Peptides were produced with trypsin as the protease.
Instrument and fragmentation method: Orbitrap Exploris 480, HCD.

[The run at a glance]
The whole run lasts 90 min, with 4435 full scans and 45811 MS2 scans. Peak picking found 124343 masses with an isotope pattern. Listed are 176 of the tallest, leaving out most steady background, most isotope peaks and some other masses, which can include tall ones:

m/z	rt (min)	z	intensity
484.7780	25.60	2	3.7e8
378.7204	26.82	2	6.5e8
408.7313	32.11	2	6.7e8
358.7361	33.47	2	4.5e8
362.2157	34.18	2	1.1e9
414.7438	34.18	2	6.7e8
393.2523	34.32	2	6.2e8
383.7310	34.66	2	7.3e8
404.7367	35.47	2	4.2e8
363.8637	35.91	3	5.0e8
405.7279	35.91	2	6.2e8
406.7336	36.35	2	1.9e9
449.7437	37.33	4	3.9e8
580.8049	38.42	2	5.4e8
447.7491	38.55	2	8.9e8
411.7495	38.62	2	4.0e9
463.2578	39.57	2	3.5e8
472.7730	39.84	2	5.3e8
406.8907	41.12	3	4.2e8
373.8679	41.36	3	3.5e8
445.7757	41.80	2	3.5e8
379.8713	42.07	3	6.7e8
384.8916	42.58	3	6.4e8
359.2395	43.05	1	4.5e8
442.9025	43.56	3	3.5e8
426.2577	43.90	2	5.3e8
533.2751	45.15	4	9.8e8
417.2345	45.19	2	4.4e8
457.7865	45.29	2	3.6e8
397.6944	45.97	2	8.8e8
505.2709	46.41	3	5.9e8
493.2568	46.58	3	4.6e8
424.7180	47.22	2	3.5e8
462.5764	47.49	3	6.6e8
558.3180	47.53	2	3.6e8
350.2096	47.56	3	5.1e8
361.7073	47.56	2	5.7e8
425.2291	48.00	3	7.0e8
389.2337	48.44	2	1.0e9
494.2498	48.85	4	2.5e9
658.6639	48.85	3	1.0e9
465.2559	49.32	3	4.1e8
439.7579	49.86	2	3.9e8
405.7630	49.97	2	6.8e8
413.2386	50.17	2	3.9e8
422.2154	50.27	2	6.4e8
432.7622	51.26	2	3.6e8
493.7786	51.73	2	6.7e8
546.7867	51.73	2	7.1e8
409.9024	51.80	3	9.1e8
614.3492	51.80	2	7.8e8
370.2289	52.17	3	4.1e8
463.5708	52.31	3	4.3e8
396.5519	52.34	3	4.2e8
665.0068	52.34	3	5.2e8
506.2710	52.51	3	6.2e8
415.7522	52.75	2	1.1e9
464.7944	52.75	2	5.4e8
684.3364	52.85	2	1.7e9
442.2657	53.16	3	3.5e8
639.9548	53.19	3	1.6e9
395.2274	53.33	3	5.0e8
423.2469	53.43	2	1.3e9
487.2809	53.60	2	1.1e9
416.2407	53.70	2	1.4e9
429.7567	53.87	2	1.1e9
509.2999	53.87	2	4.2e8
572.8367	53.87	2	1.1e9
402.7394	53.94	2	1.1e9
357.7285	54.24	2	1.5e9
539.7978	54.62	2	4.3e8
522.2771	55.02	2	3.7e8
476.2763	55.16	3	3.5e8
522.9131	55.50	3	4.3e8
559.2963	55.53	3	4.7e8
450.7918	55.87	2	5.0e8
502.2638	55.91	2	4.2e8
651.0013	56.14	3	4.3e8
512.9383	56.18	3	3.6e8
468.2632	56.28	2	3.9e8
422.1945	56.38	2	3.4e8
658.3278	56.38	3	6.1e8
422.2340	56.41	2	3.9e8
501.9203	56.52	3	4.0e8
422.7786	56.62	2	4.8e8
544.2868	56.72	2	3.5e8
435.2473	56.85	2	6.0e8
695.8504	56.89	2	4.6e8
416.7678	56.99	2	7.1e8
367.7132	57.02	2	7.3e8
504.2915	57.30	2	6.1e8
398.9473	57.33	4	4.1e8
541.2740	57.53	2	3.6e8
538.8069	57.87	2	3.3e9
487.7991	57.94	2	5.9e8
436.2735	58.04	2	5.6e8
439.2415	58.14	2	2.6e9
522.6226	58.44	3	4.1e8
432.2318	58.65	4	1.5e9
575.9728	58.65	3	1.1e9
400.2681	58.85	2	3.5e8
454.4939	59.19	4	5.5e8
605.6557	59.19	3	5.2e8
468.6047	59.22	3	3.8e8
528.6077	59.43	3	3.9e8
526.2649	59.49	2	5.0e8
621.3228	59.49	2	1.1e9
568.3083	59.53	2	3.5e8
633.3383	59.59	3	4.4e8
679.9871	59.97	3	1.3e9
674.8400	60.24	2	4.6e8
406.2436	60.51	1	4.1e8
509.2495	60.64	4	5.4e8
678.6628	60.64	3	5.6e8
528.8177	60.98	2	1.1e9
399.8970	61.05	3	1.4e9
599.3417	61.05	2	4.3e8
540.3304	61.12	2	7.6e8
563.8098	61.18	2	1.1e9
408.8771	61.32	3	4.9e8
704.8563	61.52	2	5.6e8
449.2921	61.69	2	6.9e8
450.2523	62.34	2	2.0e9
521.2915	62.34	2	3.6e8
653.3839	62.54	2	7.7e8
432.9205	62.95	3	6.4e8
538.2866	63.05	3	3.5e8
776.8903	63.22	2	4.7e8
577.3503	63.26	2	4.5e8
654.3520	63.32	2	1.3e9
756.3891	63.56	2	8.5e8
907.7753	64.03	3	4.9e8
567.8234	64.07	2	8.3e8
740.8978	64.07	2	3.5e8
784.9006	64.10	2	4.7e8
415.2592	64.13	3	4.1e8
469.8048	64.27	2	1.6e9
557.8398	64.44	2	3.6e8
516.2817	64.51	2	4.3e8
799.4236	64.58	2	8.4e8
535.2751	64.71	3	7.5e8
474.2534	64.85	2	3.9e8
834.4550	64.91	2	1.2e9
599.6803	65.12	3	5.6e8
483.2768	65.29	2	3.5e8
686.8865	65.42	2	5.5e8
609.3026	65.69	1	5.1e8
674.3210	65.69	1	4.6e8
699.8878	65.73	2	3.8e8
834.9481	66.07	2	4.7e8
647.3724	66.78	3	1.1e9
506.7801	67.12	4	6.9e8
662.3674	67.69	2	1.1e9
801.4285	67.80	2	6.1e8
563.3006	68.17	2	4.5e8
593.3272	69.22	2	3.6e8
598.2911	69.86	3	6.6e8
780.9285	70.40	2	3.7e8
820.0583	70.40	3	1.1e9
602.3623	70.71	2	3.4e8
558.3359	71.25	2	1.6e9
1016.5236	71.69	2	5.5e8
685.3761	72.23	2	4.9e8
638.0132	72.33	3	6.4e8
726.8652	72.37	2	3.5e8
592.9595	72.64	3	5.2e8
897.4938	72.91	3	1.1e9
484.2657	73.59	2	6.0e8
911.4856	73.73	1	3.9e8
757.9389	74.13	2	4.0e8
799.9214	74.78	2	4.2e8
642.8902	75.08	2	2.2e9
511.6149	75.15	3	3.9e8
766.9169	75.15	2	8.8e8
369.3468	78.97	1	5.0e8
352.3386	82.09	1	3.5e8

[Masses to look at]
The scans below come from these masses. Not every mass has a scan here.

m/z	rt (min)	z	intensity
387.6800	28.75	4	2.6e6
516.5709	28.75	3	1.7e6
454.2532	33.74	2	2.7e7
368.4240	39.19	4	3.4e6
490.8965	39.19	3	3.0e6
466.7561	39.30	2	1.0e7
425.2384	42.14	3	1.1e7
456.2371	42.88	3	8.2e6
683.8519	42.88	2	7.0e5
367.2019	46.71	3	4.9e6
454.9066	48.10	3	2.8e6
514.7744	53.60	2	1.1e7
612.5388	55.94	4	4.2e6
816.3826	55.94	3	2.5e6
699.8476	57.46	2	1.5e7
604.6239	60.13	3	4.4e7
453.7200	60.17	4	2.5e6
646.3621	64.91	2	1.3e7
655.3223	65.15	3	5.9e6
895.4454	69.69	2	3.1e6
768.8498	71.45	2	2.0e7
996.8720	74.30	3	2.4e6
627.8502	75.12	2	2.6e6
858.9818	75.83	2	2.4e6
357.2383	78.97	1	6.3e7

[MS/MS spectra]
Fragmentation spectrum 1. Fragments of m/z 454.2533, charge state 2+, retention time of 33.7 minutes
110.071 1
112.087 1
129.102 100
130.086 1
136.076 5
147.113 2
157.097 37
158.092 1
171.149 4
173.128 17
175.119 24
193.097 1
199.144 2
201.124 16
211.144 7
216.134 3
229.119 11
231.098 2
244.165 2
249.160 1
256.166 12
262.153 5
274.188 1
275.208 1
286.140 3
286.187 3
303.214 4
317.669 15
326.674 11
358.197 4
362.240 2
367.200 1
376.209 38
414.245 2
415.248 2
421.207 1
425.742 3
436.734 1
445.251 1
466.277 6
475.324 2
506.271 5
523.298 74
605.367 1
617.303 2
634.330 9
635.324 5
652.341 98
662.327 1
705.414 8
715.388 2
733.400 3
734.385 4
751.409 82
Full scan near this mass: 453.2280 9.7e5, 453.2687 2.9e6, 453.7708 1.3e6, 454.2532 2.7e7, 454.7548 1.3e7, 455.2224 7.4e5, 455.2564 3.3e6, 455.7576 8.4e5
Peptide: GVVEGYKR
Posterior probability: 99%
Peak labels: 129.10: a2, 652.34: y5, 751.41: y6, 523.30: y4, 376.21: y6++, 157.10: b2, 175.12: y1, 201.12: internal-VE-CO, 317.67: y5-H2O++, 256.17: b3, 326.67: y5++, 229.12: internal-VE, 634.33: y5-H2O, 466.28: y3, 262.15: y4++, 136.08: Imm-Y, 506.27: y4-NH3, 303.21: y2, 734.39: y6-NH3, 171.15: internal-VV-CO, 286.19: y2-NH3, 425.74: y7++, 286.14: internal-VEG, 199.14: internal-VV, 158.09: y1-NH3, 112.09: Imm-R-NH3, 367.20: b7++, 445.25: prec-H2O++

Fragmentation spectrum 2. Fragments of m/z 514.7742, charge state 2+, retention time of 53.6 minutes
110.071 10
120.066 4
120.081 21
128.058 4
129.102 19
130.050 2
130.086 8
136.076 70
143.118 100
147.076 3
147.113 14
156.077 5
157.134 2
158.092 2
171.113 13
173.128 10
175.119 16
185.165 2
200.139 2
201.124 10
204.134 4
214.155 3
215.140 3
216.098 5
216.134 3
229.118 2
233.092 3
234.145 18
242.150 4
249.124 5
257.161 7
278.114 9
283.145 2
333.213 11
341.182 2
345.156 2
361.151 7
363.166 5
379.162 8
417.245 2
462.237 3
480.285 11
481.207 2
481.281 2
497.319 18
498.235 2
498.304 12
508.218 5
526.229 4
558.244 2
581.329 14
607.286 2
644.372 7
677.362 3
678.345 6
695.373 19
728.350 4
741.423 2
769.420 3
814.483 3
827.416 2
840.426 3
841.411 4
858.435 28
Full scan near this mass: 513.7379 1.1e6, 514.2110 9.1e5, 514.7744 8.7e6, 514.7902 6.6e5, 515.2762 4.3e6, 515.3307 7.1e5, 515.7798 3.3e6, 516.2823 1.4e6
Peptide: GIYNTFVSK
Posterior probability: 99%
Peak labels: 143.12: a2, 136.08: Imm-Y, 858.44: y7, 120.08: Imm-F, 129.10: y1-H2O, 695.37: y6, 234.15: y2, 581.33: y5, 147.11: y1, 171.11: b2, 480.29: y4, 333.21: y3, 278.11: internal-YN, 130.09: y1-NH3, 379.16: internal-YNT, 361.15: internal-YNT-H2O, 678.35: y6-NH3, 363.17: internal-NTF, 249.12: internal-TF, 216.10: internal-NT, 841.41: y7-NH3, 526.23: internal-YNTF, 840.43: y7-H2O, 677.36: y6-H2O, 462.24: internal-NTFV, 216.13: y2-H2O, 345.16: internal-NTF-H2O

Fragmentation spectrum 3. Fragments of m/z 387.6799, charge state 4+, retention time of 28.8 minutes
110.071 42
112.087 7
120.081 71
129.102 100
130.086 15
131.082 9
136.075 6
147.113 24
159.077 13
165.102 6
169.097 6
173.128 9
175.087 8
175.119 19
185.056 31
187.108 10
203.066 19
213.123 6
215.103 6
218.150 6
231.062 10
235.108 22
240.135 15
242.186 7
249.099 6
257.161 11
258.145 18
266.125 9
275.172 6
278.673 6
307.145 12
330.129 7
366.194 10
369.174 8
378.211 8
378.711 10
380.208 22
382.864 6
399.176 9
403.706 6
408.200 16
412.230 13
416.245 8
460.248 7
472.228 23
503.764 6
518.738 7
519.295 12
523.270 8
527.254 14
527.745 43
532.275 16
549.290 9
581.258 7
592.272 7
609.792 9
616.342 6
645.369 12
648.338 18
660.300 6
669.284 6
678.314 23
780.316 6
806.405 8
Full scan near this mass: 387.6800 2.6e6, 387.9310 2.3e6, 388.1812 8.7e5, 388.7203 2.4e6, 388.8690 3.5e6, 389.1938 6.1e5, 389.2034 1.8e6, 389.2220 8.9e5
Peptide: VDDFQGAHEHHQK
Posterior probability: 99%
Peak labels: 129.10: y1-H2O, 120.08: Imm-F, 527.75: y9-NH3++, 110.07: Imm-H, 147.11: y1, 472.23: y8++, 258.15: y2-NH3, 408.20: y6++, 130.09: y1-NH3, 527.25: y9-H2O++, 412.23: y3, 257.16: y2-H2O, 187.11: a2, 266.13: internal-GAH, 549.29: y4, 609.79: y10++, 330.13: b3, 275.17: y2, 215.10: b2

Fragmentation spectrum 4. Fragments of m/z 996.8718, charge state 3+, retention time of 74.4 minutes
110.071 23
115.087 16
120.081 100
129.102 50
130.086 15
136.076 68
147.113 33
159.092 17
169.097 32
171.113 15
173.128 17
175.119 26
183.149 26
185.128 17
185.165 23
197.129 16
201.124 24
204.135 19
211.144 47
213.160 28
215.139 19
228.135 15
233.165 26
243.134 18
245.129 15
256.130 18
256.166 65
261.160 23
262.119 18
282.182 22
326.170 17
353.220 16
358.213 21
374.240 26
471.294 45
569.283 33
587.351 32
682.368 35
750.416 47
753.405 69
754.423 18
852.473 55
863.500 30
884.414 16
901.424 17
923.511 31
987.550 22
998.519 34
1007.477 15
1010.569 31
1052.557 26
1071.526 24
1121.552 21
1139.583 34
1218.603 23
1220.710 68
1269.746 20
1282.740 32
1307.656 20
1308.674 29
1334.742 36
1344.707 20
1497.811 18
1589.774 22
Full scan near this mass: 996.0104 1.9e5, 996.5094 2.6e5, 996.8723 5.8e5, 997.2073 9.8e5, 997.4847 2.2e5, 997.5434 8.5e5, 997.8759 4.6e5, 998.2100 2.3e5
Peptide: FAHAAALAVAESPALAYNPLFIYGGVGLGK
Posterior probability: 99%
Peak labels: 120.08: Imm-F, 753.41: b8, 1220.71: y12, 136.08: Imm-Y, 256.17: internal-AAL, 852.47: b9, 129.10: y1-H2O, 211.14: internal-PL, 750.42: y8, 471.29: internal-PLFI, 1334.74: y13, 682.37: b7, 1139.58: b12, 147.11: y1, 569.28: b6, 587.35: y7, 169.10: internal-PA, 923.51: b10, 1010.57: y10, 863.50: y9, 374.24: y4, 183.15: internal-PL-CO, 233.17: internal-LF-CO, 1052.56: b11, 261.16: internal-LF, 110.07: Imm-H, 282.18: internal-PAL, 358.21: internal-PLF, 204.14: y2, 1497.81: y14, 256.13: internal-SPA, 185.13: internal-AL, 353.22: internal-PALA, 228.14: internal-GLG, 171.11: internal-AV, 130.09: y1-NH3

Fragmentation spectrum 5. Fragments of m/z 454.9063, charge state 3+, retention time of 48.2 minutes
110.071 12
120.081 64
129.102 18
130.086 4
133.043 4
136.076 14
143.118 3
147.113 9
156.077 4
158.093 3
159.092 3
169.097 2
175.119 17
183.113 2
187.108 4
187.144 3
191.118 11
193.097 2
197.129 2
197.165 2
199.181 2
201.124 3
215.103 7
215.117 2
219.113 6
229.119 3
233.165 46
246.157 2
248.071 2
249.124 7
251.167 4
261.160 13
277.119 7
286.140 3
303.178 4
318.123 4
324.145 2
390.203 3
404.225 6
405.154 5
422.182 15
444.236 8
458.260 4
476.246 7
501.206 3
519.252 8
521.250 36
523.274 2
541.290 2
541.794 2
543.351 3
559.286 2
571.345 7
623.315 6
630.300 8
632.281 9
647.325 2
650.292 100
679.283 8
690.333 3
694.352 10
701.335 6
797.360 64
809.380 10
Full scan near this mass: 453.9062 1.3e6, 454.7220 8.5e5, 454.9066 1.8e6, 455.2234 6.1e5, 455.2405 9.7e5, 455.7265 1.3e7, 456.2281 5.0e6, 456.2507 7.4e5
Peptide: KTDILIC(cam)DTAGR
Posterior probability: 90%
Peak labels: 175.12: y1, 679.28: y6, 519.25: y5, 571.35: b5, 404.23: y4, 133.04: Imm-C(cam), 303.18: y3, 458.26: b4, 543.35: a5, 158.09: y1-NH3, 215.12: y2-NH3

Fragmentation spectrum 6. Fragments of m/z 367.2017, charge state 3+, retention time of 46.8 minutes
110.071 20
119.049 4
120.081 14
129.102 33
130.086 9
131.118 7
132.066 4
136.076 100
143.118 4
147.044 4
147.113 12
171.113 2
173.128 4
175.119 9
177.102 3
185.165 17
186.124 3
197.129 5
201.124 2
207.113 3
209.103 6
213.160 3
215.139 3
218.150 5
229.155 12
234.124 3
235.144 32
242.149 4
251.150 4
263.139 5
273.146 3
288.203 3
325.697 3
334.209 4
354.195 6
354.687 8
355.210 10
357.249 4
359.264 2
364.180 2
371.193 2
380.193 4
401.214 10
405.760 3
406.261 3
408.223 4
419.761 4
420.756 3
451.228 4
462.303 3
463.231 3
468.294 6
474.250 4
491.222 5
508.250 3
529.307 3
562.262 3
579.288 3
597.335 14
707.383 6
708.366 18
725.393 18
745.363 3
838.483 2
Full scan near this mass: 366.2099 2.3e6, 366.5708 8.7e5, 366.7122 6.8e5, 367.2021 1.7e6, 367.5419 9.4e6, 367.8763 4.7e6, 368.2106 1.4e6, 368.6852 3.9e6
Peptide: QLIEAHFNK
Posterior probability: 90%
Peak labels: 129.10: y1-H2O, 110.07: Imm-H, 120.08: Imm-F, 147.11: y1, 130.09: y1-NH3, 408.22: y3, 242.15: b2, 745.36: y6, 273.15: y4++, 364.18: y6-H2O++

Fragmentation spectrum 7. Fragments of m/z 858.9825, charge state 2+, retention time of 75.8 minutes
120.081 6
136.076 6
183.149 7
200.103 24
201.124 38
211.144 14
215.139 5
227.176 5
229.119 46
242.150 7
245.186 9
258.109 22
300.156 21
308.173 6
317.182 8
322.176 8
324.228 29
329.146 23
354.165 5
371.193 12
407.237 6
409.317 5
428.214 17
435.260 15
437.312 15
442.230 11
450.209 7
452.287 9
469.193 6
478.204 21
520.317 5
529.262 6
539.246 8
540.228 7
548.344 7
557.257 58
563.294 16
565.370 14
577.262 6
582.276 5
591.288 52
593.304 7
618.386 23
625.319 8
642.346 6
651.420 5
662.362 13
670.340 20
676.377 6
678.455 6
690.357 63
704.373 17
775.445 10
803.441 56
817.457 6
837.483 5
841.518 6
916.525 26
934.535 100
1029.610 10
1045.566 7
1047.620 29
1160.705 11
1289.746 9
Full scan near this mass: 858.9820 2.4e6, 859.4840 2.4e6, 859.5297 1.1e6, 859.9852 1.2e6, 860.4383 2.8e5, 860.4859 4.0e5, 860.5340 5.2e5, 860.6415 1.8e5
Peptide: DLAQEILPGEGHLVLI
Posterior probability: 99%
Peak labels: 934.54: y9, 557.26: b5, 591.29: internal-PGEGHL, 229.12: b2, 201.12: a2, 1047.62: y10, 324.23: internal-ILP, 916.53: y9-H2O, 200.10: internal-AQ, 329.15: internal-AQE, 258.11: internal-QE, 478.20: internal-PGEGH, 300.16: b3, 670.34: b6, 428.21: b4, 211.14: internal-LP, 371.19: internal-QEI, 442.23: internal-LAQE, 1160.71: y11, 1029.61: y10-H2O, 1289.75: y12, 245.19: y2, 539.25: b5-H2O, 540.23: b5-NH3, 183.15: internal-LP-CO, 529.26: a5, 308.17: internal-GHL, 642.35: a6, 651.42: y6, 227.18: y2-H2O, 837.48: y8

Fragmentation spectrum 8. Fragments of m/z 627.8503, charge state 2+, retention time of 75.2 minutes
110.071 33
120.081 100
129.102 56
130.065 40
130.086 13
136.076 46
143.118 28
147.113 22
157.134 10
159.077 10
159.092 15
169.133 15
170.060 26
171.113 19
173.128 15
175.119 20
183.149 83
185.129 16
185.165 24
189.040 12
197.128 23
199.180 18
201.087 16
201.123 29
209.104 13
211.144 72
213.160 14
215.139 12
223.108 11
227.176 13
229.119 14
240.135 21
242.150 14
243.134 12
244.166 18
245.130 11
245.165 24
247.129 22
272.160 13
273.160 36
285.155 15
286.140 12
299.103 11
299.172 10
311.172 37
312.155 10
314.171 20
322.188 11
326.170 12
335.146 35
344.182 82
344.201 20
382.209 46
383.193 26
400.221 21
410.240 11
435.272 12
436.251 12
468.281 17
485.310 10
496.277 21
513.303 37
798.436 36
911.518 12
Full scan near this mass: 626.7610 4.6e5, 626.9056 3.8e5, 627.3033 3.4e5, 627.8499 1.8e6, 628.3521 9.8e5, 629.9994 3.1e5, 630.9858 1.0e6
Peptide: TGLQLIGDIPLD
Posterior probability: 99%
Peak labels: 344.18: y3, 382.21: b4-H2O, 513.30: b5, 798.44: b8, 383.19: b4-NH3, 247.13: y2, 400.22: b4, 496.28: b5-NH3, 244.17: a3, 229.12: y2-H2O, 272.16: b3, 286.14: internal-IGD, 326.17: y3-H2O, 911.52: b9, 485.31: a5, 159.08: b2, 299.17: internal-GLQ

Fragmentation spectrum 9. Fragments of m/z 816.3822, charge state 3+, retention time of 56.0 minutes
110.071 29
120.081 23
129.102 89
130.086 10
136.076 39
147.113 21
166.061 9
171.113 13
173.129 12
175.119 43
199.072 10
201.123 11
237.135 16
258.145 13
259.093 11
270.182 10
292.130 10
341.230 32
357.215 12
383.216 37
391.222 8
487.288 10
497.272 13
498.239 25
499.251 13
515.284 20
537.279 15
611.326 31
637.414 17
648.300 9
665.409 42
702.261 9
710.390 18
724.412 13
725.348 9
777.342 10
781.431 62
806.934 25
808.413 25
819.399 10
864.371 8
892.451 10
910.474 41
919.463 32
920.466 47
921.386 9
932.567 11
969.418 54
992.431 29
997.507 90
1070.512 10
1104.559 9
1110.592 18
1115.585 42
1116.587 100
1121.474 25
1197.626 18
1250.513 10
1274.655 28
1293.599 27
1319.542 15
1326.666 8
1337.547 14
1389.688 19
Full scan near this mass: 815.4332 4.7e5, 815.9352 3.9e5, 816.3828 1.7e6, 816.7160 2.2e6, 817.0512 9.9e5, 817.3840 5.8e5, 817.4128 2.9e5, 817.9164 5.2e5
Peptide: KQDFEESGAEESLSEGLIDHAR
Posterior probability: 99%
Peak labels: 997.51: y9, 781.43: y7, 175.12: y1, 910.47: y8, 383.22: y3, 611.33: y5, 992.43: b9, 110.07: Imm-H, 498.24: y4, 1121.47: b10, 120.08: b2-H2O++, 1110.59: y10, 1197.63: y11, 1319.54: b12-H2O, 1337.55: b12, 724.41: y6, 777.34: b6, 1250.51: b11, 648.30: b5, 921.39: b8, 391.22: y7++, 1326.67: y12, 864.37: b7

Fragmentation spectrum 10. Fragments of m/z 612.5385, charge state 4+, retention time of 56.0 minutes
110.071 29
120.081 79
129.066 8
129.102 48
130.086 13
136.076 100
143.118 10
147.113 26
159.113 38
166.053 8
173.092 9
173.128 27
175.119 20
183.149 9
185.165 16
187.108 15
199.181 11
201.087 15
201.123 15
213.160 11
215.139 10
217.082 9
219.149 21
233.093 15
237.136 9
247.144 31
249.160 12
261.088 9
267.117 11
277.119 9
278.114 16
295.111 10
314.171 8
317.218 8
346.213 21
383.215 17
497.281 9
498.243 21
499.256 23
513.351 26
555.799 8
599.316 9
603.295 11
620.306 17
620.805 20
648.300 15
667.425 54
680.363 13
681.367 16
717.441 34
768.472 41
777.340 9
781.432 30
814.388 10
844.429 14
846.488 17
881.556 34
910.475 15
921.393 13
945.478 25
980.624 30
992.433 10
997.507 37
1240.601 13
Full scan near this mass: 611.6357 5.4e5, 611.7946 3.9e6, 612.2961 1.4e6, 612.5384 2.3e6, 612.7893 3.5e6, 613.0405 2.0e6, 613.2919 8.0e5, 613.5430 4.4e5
Same neutral mass as scan 9, at another charge and at about the same time. Recurring here: that scan's b8, b9, y1, y3, y4, y7, y8 and y9.
Peptide: KQDFEESGAEESLSEGLIDHAR
Posterior probability: 99%
Peak labels: 120.08: b2-H2O++, 997.51: y9, 781.43: y7, 110.07: Imm-H, 499.26: y9++, 498.24: y4, 175.12: y1, 383.22: y3, 620.31: a5, 910.48: y8, 648.30: b5, 921.39: b8, 992.43: b9, 777.34: b6, 599.32: y11++, 555.80: y10++

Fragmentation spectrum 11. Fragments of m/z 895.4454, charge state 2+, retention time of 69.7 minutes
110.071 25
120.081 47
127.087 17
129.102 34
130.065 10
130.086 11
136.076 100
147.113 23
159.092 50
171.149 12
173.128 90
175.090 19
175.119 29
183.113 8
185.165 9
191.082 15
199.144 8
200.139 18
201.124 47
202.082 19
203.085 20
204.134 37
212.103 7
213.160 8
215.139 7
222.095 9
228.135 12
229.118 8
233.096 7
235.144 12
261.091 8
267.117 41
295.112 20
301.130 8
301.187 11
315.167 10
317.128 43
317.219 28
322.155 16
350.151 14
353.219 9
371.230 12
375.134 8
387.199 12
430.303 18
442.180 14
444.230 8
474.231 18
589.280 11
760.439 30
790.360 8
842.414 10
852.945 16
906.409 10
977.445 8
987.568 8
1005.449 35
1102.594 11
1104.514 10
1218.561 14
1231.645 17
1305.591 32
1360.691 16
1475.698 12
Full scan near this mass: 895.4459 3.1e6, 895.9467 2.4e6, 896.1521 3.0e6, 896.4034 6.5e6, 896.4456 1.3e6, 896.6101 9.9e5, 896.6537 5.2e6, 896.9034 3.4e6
Peptide: AMNLEEDNIGC(cam)IILGK
Posterior probability: 99%
Peak labels: 317.13: b3, 204.13: y2, 129.10: y1-H2O, 760.44: y7, 317.22: y3, 147.11: y1, 203.09: b2, 175.09: a2, 430.30: y4, 1231.65: y11, 1360.69: y12, 1102.59: y10, 130.09: y1-NH3, 444.23: internal-IGC(cam)I, 987.57: y9

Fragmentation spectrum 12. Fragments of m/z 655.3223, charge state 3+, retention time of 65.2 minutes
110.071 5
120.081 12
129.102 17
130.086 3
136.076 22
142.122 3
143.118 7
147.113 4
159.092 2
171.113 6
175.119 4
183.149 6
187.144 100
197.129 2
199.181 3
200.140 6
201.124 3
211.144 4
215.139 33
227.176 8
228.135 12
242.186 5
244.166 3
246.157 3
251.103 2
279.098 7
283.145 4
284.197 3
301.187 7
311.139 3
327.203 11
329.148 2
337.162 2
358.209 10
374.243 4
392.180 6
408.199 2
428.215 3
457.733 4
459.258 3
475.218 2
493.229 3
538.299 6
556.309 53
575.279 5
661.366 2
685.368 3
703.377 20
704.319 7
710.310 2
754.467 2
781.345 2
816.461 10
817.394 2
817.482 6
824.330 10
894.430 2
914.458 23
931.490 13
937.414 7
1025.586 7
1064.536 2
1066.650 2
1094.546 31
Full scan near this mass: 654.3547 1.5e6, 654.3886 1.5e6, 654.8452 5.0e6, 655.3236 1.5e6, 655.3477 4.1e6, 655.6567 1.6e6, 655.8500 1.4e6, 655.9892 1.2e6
Peptide: AHQAWDDILPLEEAEAR
Posterior probability: 90%
Peak labels: 914.46: y8, 824.33: b7, 937.41: b8, 704.32: y6, 575.28: y5, 110.07: Imm-H, 457.73: y8++, 175.12: y1, 246.16: y2, 408.20: b4, 337.16: b3, 817.39: y7, 159.09: Imm-W
Probably co-isolated: TIYNLFPTGPGK/2 at m/z 654.35, with 147.11: y1, 215.14: b2, 301.19: y3, 358.21: y4, 459.26: y5, 556.31: y6, 703.38: y7, 816.46: y8

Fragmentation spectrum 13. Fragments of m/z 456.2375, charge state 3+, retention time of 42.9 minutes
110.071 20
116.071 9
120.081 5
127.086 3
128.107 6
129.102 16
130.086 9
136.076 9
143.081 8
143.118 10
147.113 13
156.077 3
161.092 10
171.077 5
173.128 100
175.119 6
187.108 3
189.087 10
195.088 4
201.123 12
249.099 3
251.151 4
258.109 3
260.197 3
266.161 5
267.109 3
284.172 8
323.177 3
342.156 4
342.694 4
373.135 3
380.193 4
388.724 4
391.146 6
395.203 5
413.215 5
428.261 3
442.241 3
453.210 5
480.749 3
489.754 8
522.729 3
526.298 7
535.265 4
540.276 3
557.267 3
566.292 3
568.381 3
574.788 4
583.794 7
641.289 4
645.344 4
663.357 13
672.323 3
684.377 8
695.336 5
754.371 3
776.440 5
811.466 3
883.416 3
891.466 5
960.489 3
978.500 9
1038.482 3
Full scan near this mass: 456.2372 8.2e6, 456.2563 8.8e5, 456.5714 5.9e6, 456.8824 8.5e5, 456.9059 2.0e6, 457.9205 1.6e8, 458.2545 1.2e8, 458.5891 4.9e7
Peptide: SISTSDIHIEHK
Posterior probability: 99%
Peak labels: 173.13: a2, 110.07: Imm-H, 129.10: y1-H2O, 147.11: y1, 663.36: y5, 201.12: b2, 189.09: internal-ST, 161.09: internal-ST-CO, 978.50: y8, 130.09: y1-NH3, 284.17: y2, 489.75: y8++, 526.30: y4, 583.79: y10++, 391.15: internal-STSD, 413.22: y3, 266.16: y2-H2O, 395.20: y3-H2O, 171.08: internal-ST-H2O, 776.44: y6, 891.47: y7, 453.21: internal-SDIH, 380.19: internal-HIE, 388.72: y6++, 574.79: y10-H2O++, 645.34: y5-H2O, 251.15: internal-IH, 267.11: internal-EH, 540.28: y9++, 480.75: y8-H2O++, 249.10: internal-EH-H2O, 323.18: y5-H2O++, 960.49: y8-H2O

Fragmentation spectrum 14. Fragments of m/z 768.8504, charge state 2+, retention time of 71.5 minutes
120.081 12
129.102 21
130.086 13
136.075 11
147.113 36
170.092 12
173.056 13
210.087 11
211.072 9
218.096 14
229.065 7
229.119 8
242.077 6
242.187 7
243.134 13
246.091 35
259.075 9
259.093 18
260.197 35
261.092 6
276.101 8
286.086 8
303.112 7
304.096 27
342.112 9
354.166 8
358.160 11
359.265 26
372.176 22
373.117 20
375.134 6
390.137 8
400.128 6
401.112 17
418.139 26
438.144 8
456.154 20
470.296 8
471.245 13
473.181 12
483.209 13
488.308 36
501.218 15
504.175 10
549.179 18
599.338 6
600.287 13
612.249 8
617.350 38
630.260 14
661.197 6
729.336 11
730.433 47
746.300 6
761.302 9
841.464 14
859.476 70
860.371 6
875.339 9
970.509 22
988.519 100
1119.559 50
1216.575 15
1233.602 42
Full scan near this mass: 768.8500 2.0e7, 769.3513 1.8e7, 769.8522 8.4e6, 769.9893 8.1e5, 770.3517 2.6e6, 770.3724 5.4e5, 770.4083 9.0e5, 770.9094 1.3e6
Peptide: DGMNMEELEEVLK
Posterior probability: 99%
Peak labels: 988.52: y8, 859.48: y7, 1119.56: y9, 730.43: y6, 1233.60: y10, 617.35: y5, 147.11: y1, 488.31: y4, 246.09: internal-MN, 260.20: y2, 304.10: b3, 418.14: b4, 359.27: y3, 970.51: y8-H2O, 372.18: internal-EEL, 129.10: y1-H2O, 549.18: b5, 259.09: internal-EE, 401.11: b4-NH3, 501.22: internal-EELE, 1216.58: y10-NH3, 218.10: internal-MN-CO, 841.46: y7-H2O, 130.09: y1-NH3, 471.25: internal-LEEV, 173.06: b2, 243.13: internal-EL, 358.16: internal-EEV, 504.18: internal-NMEE, 354.17: internal-EEL-H2O, 286.09: b3-H2O, 470.30: y4-H2O, 229.12: internal-EV, 276.10: a3, 303.11: internal-GMN, 242.19: y2-H2O, 400.13: b4-H2O, 661.20: b6-NH3, 375.13: internal-NME, 599.34: y5-H2O, 261.09: internal-ME

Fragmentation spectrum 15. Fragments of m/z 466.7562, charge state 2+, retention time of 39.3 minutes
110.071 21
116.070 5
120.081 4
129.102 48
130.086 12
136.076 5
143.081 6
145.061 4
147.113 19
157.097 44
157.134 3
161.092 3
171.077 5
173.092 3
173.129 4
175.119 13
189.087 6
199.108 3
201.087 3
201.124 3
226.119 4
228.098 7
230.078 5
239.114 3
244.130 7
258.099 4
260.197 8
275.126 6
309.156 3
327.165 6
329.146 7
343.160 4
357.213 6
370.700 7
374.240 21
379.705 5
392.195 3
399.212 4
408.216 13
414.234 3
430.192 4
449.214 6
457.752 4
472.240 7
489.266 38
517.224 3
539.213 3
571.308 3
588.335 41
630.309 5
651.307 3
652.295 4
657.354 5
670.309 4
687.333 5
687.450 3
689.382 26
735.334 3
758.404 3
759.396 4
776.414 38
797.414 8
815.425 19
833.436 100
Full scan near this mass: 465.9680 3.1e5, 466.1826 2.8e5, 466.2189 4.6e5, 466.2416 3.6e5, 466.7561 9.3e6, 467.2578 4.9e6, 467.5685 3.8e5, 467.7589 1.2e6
Peptide: VGSTVDNLK
Posterior probability: 99%
Peak labels: 833.44: y8, 129.10: a2, 157.10: b2, 588.34: y5, 489.27: y4, 776.41: y7, 689.38: y6, 374.24: y3, 815.43: y8-H2O, 147.11: y1, 408.22: y8-H2O++, 130.09: y1-NH3, 260.20: y2, 244.13: b3, 472.24: y4-NH3, 329.15: internal-VDN, 189.09: internal-ST, 327.17: b4-H2O, 357.21: y3-NH3, 230.08: internal-DN, 171.08: internal-ST-H2O, 379.71: y7-H2O++, 173.13: internal-TV-CO, 226.12: b3-H2O, 343.16: internal-DNL, 145.06: internal-GS, 430.19: internal-TVDN, 457.75: prec-H2O++, 161.09: internal-ST-CO, 201.12: internal-TV, 758.40: y7-H2O, 571.31: y5-NH3

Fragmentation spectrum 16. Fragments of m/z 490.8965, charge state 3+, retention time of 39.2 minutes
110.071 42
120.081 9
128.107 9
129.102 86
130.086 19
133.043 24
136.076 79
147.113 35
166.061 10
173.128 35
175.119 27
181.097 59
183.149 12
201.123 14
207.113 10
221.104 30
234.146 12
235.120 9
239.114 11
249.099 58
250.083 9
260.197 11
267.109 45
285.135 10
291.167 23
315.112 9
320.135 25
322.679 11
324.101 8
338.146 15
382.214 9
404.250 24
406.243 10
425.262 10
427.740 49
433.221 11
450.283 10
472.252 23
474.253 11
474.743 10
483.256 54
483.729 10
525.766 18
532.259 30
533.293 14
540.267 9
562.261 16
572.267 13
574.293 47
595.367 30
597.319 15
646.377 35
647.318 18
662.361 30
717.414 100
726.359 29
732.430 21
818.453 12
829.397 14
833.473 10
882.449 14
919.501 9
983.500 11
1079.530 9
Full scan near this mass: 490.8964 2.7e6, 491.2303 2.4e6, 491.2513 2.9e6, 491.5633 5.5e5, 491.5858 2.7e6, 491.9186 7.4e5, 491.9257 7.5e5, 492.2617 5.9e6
Peptide: YC(cam)PGC(cam)THGIIHR
Posterior probability: 95%
Peak labels: 136.08: Imm-Y, 574.29: y10++, 110.07: Imm-H, 595.37: y5, 175.12: y1, 133.04: Imm-C(cam), 732.43: y6, 525.77: y9++, 425.26: y3, 833.47: y7, 324.10: b2

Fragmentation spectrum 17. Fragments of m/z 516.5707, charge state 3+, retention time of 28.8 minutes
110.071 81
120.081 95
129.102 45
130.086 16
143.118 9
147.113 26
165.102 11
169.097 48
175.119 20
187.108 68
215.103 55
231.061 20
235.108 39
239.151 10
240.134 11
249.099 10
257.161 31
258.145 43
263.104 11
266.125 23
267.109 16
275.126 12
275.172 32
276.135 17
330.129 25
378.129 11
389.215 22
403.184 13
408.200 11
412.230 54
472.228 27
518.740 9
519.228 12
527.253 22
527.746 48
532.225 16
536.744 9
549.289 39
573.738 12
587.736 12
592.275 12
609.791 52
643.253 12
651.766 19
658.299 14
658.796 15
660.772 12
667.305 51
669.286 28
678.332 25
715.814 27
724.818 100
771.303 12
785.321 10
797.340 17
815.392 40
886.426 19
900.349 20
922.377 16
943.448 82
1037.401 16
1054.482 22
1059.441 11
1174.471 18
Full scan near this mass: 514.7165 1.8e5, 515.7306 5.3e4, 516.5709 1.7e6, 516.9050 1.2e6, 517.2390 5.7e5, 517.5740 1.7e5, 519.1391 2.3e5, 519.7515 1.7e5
The same neutral mass as scan 3, in a different charge state and at about the same time. Recurring here: that scan's b3, y1, y2, y3, y4, y6++, y8++ and y10++.
Peptide: VDDFQGAHEHHQK
Posterior probability: 99%
Peak labels: 724.82: y12++, 120.08: Imm-F, 943.45: y8, 110.07: Imm-H, 187.11: a2, 215.10: b2, 412.23: y3, 609.79: y10++, 667.31: y11++, 527.75: y9-NH3++, 129.10: y1-H2O, 258.15: y2-NH3, 815.39: y6, 235.11: internal-DF-CO, 549.29: y4, 275.17: y2, 257.16: y2-H2O, 472.23: y8++, 715.81: y12-H2O++, 147.11: y1, 330.13: b3, 678.33: y5, 266.13: internal-HQ, 527.25: y9-H2O++, 1054.48: y9-NH3, 231.06: internal-DD, 886.43: y7, 276.14: internal-FQ, 532.23: internal-EHHQ, 267.11: internal-HE, 130.09: y1-NH3, 658.80: y11-NH3++, 658.30: y11-H2O++, 403.18: internal-HHQ, 275.13: internal-HH, 408.20: y6++, 378.13: internal-DDF, 263.10: internal-DF, 249.10: internal-HE-H2O

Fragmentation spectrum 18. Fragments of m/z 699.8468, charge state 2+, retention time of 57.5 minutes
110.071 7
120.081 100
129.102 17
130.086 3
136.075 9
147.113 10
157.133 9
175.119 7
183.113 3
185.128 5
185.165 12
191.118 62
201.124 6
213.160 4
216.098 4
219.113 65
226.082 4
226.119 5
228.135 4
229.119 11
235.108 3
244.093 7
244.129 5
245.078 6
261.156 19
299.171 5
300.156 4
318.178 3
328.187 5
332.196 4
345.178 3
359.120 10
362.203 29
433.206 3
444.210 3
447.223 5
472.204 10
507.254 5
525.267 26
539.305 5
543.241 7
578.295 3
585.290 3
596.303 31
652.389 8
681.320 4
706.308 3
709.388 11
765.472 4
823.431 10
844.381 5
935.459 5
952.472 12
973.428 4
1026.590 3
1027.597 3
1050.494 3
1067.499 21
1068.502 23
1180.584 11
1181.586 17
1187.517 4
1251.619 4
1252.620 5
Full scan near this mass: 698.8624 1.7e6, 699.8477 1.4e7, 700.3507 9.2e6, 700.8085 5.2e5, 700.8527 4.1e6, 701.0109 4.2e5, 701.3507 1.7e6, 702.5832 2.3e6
Peptide: FALDENIAYTNK
Posterior probability: 99%
Peak labels: 120.08: Imm-F, 219.11: b2, 191.12: a2, 596.30: y5, 362.20: y3, 525.27: y4, 1068.50: y9 13C, 1067.50: y9, 261.16: y2, 129.10: y1-H2O, 952.47: y8, 1180.58: y10, 709.39: y6, 229.12: internal-LD, 472.20: internal-LDEN, 823.43: y7, 147.11: y1, 359.12: internal-DEN, 136.08: Imm-Y, 157.13: internal-AL-CO, 244.09: internal-EN, 201.12: internal-LD-CO, 245.08: internal-DE, 244.13: y2-NH3, 299.17: internal-NIA, 447.22: b4, 185.13: internal-AL, 507.25: y4-H2O, 1252.62: y11 13C, 300.16: internal-ALD, 226.08: internal-EN-H2O, 228.14: internal-NI, 332.20: b3, 1251.62: y11, 216.10: internal-TN, 345.18: y3-NH3, 235.11: internal-AY, 578.30: y5-H2O, 130.09: y1-NH3

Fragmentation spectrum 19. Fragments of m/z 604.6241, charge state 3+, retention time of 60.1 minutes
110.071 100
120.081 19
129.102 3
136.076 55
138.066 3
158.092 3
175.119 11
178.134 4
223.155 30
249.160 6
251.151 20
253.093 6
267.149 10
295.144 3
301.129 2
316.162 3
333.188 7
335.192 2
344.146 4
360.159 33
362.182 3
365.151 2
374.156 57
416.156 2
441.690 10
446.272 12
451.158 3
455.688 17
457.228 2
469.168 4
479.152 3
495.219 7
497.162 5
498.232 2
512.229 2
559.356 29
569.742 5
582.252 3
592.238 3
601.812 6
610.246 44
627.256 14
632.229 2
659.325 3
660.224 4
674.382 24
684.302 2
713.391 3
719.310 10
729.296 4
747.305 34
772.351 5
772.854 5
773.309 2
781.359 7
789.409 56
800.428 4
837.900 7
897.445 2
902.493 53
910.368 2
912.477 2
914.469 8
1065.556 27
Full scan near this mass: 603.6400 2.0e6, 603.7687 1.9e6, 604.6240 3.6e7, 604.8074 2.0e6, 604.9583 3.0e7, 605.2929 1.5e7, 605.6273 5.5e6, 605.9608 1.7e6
Peptide: HIEDDHYIDDLLSAR
Posterior probability: 99%
Peak labels: 110.07: Imm-H, 374.16: b6++, 789.41: y7, 136.08: Imm-Y, 902.49: y8, 610.25: b5, 747.31: b6, 223.16: a2, 559.36: y5, 1065.56: y9, 674.38: y6, 251.15: b2, 455.69: b7++, 627.26: b10++, 446.27: y4, 175.12: y1, 719.31: a6, 333.19: y3, 837.90: y14++, 781.36: y13++, 495.22: b4, 601.81: y10++, 253.09: internal-DH, 772.85: y13-H2O++ 13C, 497.16: internal-EDDH, 569.74: b9++, 772.35: y13-H2O++, 344.15: internal-IDD, 729.30: b6-H2O, 316.16: y3-NH3, 158.09: y1-NH3, 582.25: a5, 659.33: y11++, 362.18: b3-H2O, 592.24: b5-H2O, 512.23: b8++, 457.23: internal-IDDL, 910.37: b7, 301.13: internal-HY, 365.15: b6-H2O++, 416.16: internal-DHY

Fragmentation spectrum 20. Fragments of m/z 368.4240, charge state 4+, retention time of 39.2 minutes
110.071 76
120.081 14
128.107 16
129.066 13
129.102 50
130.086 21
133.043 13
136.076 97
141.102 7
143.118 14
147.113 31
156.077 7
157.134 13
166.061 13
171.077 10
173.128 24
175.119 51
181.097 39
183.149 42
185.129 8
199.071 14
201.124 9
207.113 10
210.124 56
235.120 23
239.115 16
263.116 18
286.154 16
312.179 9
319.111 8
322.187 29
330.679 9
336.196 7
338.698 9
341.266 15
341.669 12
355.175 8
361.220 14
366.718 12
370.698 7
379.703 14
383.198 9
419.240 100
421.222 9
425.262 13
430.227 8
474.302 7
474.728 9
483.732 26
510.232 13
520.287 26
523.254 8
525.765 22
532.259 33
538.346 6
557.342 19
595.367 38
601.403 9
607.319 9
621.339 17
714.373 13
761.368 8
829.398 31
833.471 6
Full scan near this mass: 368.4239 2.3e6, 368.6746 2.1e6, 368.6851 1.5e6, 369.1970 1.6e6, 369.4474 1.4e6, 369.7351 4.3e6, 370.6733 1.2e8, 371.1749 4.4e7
The same neutral mass as scan 16, in a different charge state and at about the same time. Shared peaks include scan 16's y1, y3, y5, y7 and y9++.
Peptide: YC(cam)PGC(cam)THGIIHR
Posterior probability: 99%
Peak labels: 136.08: Imm-Y, 110.07: Imm-H, 175.12: y1, 595.37: y5, 525.77: y9++, 425.26: y3, 133.04: Imm-C(cam), 366.72: y6++, 383.20: y10+++, 312.18: y2, 833.47: y7, 538.35: y4

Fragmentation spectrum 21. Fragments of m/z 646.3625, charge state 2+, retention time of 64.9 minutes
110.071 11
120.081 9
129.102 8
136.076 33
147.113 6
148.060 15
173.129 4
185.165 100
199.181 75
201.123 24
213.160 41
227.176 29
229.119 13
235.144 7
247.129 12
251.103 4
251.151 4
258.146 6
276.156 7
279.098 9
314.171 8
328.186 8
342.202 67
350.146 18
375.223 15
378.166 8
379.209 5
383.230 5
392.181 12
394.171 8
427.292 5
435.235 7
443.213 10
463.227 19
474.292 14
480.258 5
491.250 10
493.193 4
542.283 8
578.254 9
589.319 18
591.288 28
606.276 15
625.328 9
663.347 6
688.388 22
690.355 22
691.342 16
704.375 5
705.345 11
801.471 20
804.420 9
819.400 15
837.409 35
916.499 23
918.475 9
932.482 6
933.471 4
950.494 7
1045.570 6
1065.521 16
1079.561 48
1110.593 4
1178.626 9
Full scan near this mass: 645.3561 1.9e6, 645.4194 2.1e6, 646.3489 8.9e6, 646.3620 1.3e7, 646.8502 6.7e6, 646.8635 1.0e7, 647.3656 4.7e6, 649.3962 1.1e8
Peptide: IVYDIVDVVEK
Posterior probability: 99%
Peak labels: 185.17: a2, 1079.56: y9, 213.16: b2, 136.08: Imm-Y, 916.50: y8, 688.39: y6, 801.47: y7, 589.32: y5, 375.22: y3, 474.29: y4, 392.18: internal-YDI, 491.25: b4, 443.21: internal-DIVD, 1178.63: y10, 378.17: internal-VYD, 129.10: y1-H2O, 328.19: internal-DIV, 314.17: internal-VDV, 276.16: y2, 258.15: y2-H2O, 147.11: y1

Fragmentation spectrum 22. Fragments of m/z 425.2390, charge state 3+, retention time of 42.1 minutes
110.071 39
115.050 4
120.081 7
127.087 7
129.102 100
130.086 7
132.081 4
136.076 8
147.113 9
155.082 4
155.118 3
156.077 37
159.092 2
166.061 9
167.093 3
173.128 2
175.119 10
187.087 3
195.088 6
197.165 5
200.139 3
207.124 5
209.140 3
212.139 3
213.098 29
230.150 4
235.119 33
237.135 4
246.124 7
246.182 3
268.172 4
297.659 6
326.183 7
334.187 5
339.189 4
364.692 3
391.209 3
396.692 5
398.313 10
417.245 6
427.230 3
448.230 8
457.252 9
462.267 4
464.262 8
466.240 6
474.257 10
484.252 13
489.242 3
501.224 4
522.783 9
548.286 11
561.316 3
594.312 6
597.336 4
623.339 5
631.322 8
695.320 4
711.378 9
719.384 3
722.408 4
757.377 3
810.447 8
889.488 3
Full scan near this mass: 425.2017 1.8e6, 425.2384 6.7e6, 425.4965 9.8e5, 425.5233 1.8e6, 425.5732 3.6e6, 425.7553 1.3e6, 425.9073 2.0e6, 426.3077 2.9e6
Peptide: no confident match

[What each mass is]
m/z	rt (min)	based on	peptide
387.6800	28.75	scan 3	VDDFQGAHEHHQK
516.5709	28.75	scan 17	VDDFQGAHEHHQK
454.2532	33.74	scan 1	GVVEGYKR
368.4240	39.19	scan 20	YC(cam)PGC(cam)THGIIHR
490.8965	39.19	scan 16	YC(cam)PGC(cam)THGIIHR
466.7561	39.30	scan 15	VGSTVDNLK
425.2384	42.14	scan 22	unknown
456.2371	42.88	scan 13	SISTSDIHIEHK
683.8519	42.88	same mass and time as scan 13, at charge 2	SISTSDIHIEHK
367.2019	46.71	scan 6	QLIEAHFNK
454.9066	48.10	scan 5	KTDILIC(cam)DTAGR
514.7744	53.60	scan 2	GIYNTFVSK
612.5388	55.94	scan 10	KQDFEESGAEESLSEGLIDHAR
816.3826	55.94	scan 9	KQDFEESGAEESLSEGLIDHAR
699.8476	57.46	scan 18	FALDENIAYTNK
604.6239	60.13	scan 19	HIEDDHYIDDLLSAR
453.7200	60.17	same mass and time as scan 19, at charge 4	HIEDDHYIDDLLSAR
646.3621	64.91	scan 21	IVYDIVDVVEK
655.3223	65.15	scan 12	AHQAWDDILPLEEAEAR
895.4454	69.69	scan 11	AMNLEEDNIGC(cam)IILGK
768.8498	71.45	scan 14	DGMNMEELEEVLK
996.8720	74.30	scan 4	FAHAAALAVAESPALAYNPLFIYGGVGLGK
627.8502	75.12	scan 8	TGLQLIGDIPLD
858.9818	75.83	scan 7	DLAQEILPGEGHLVLI
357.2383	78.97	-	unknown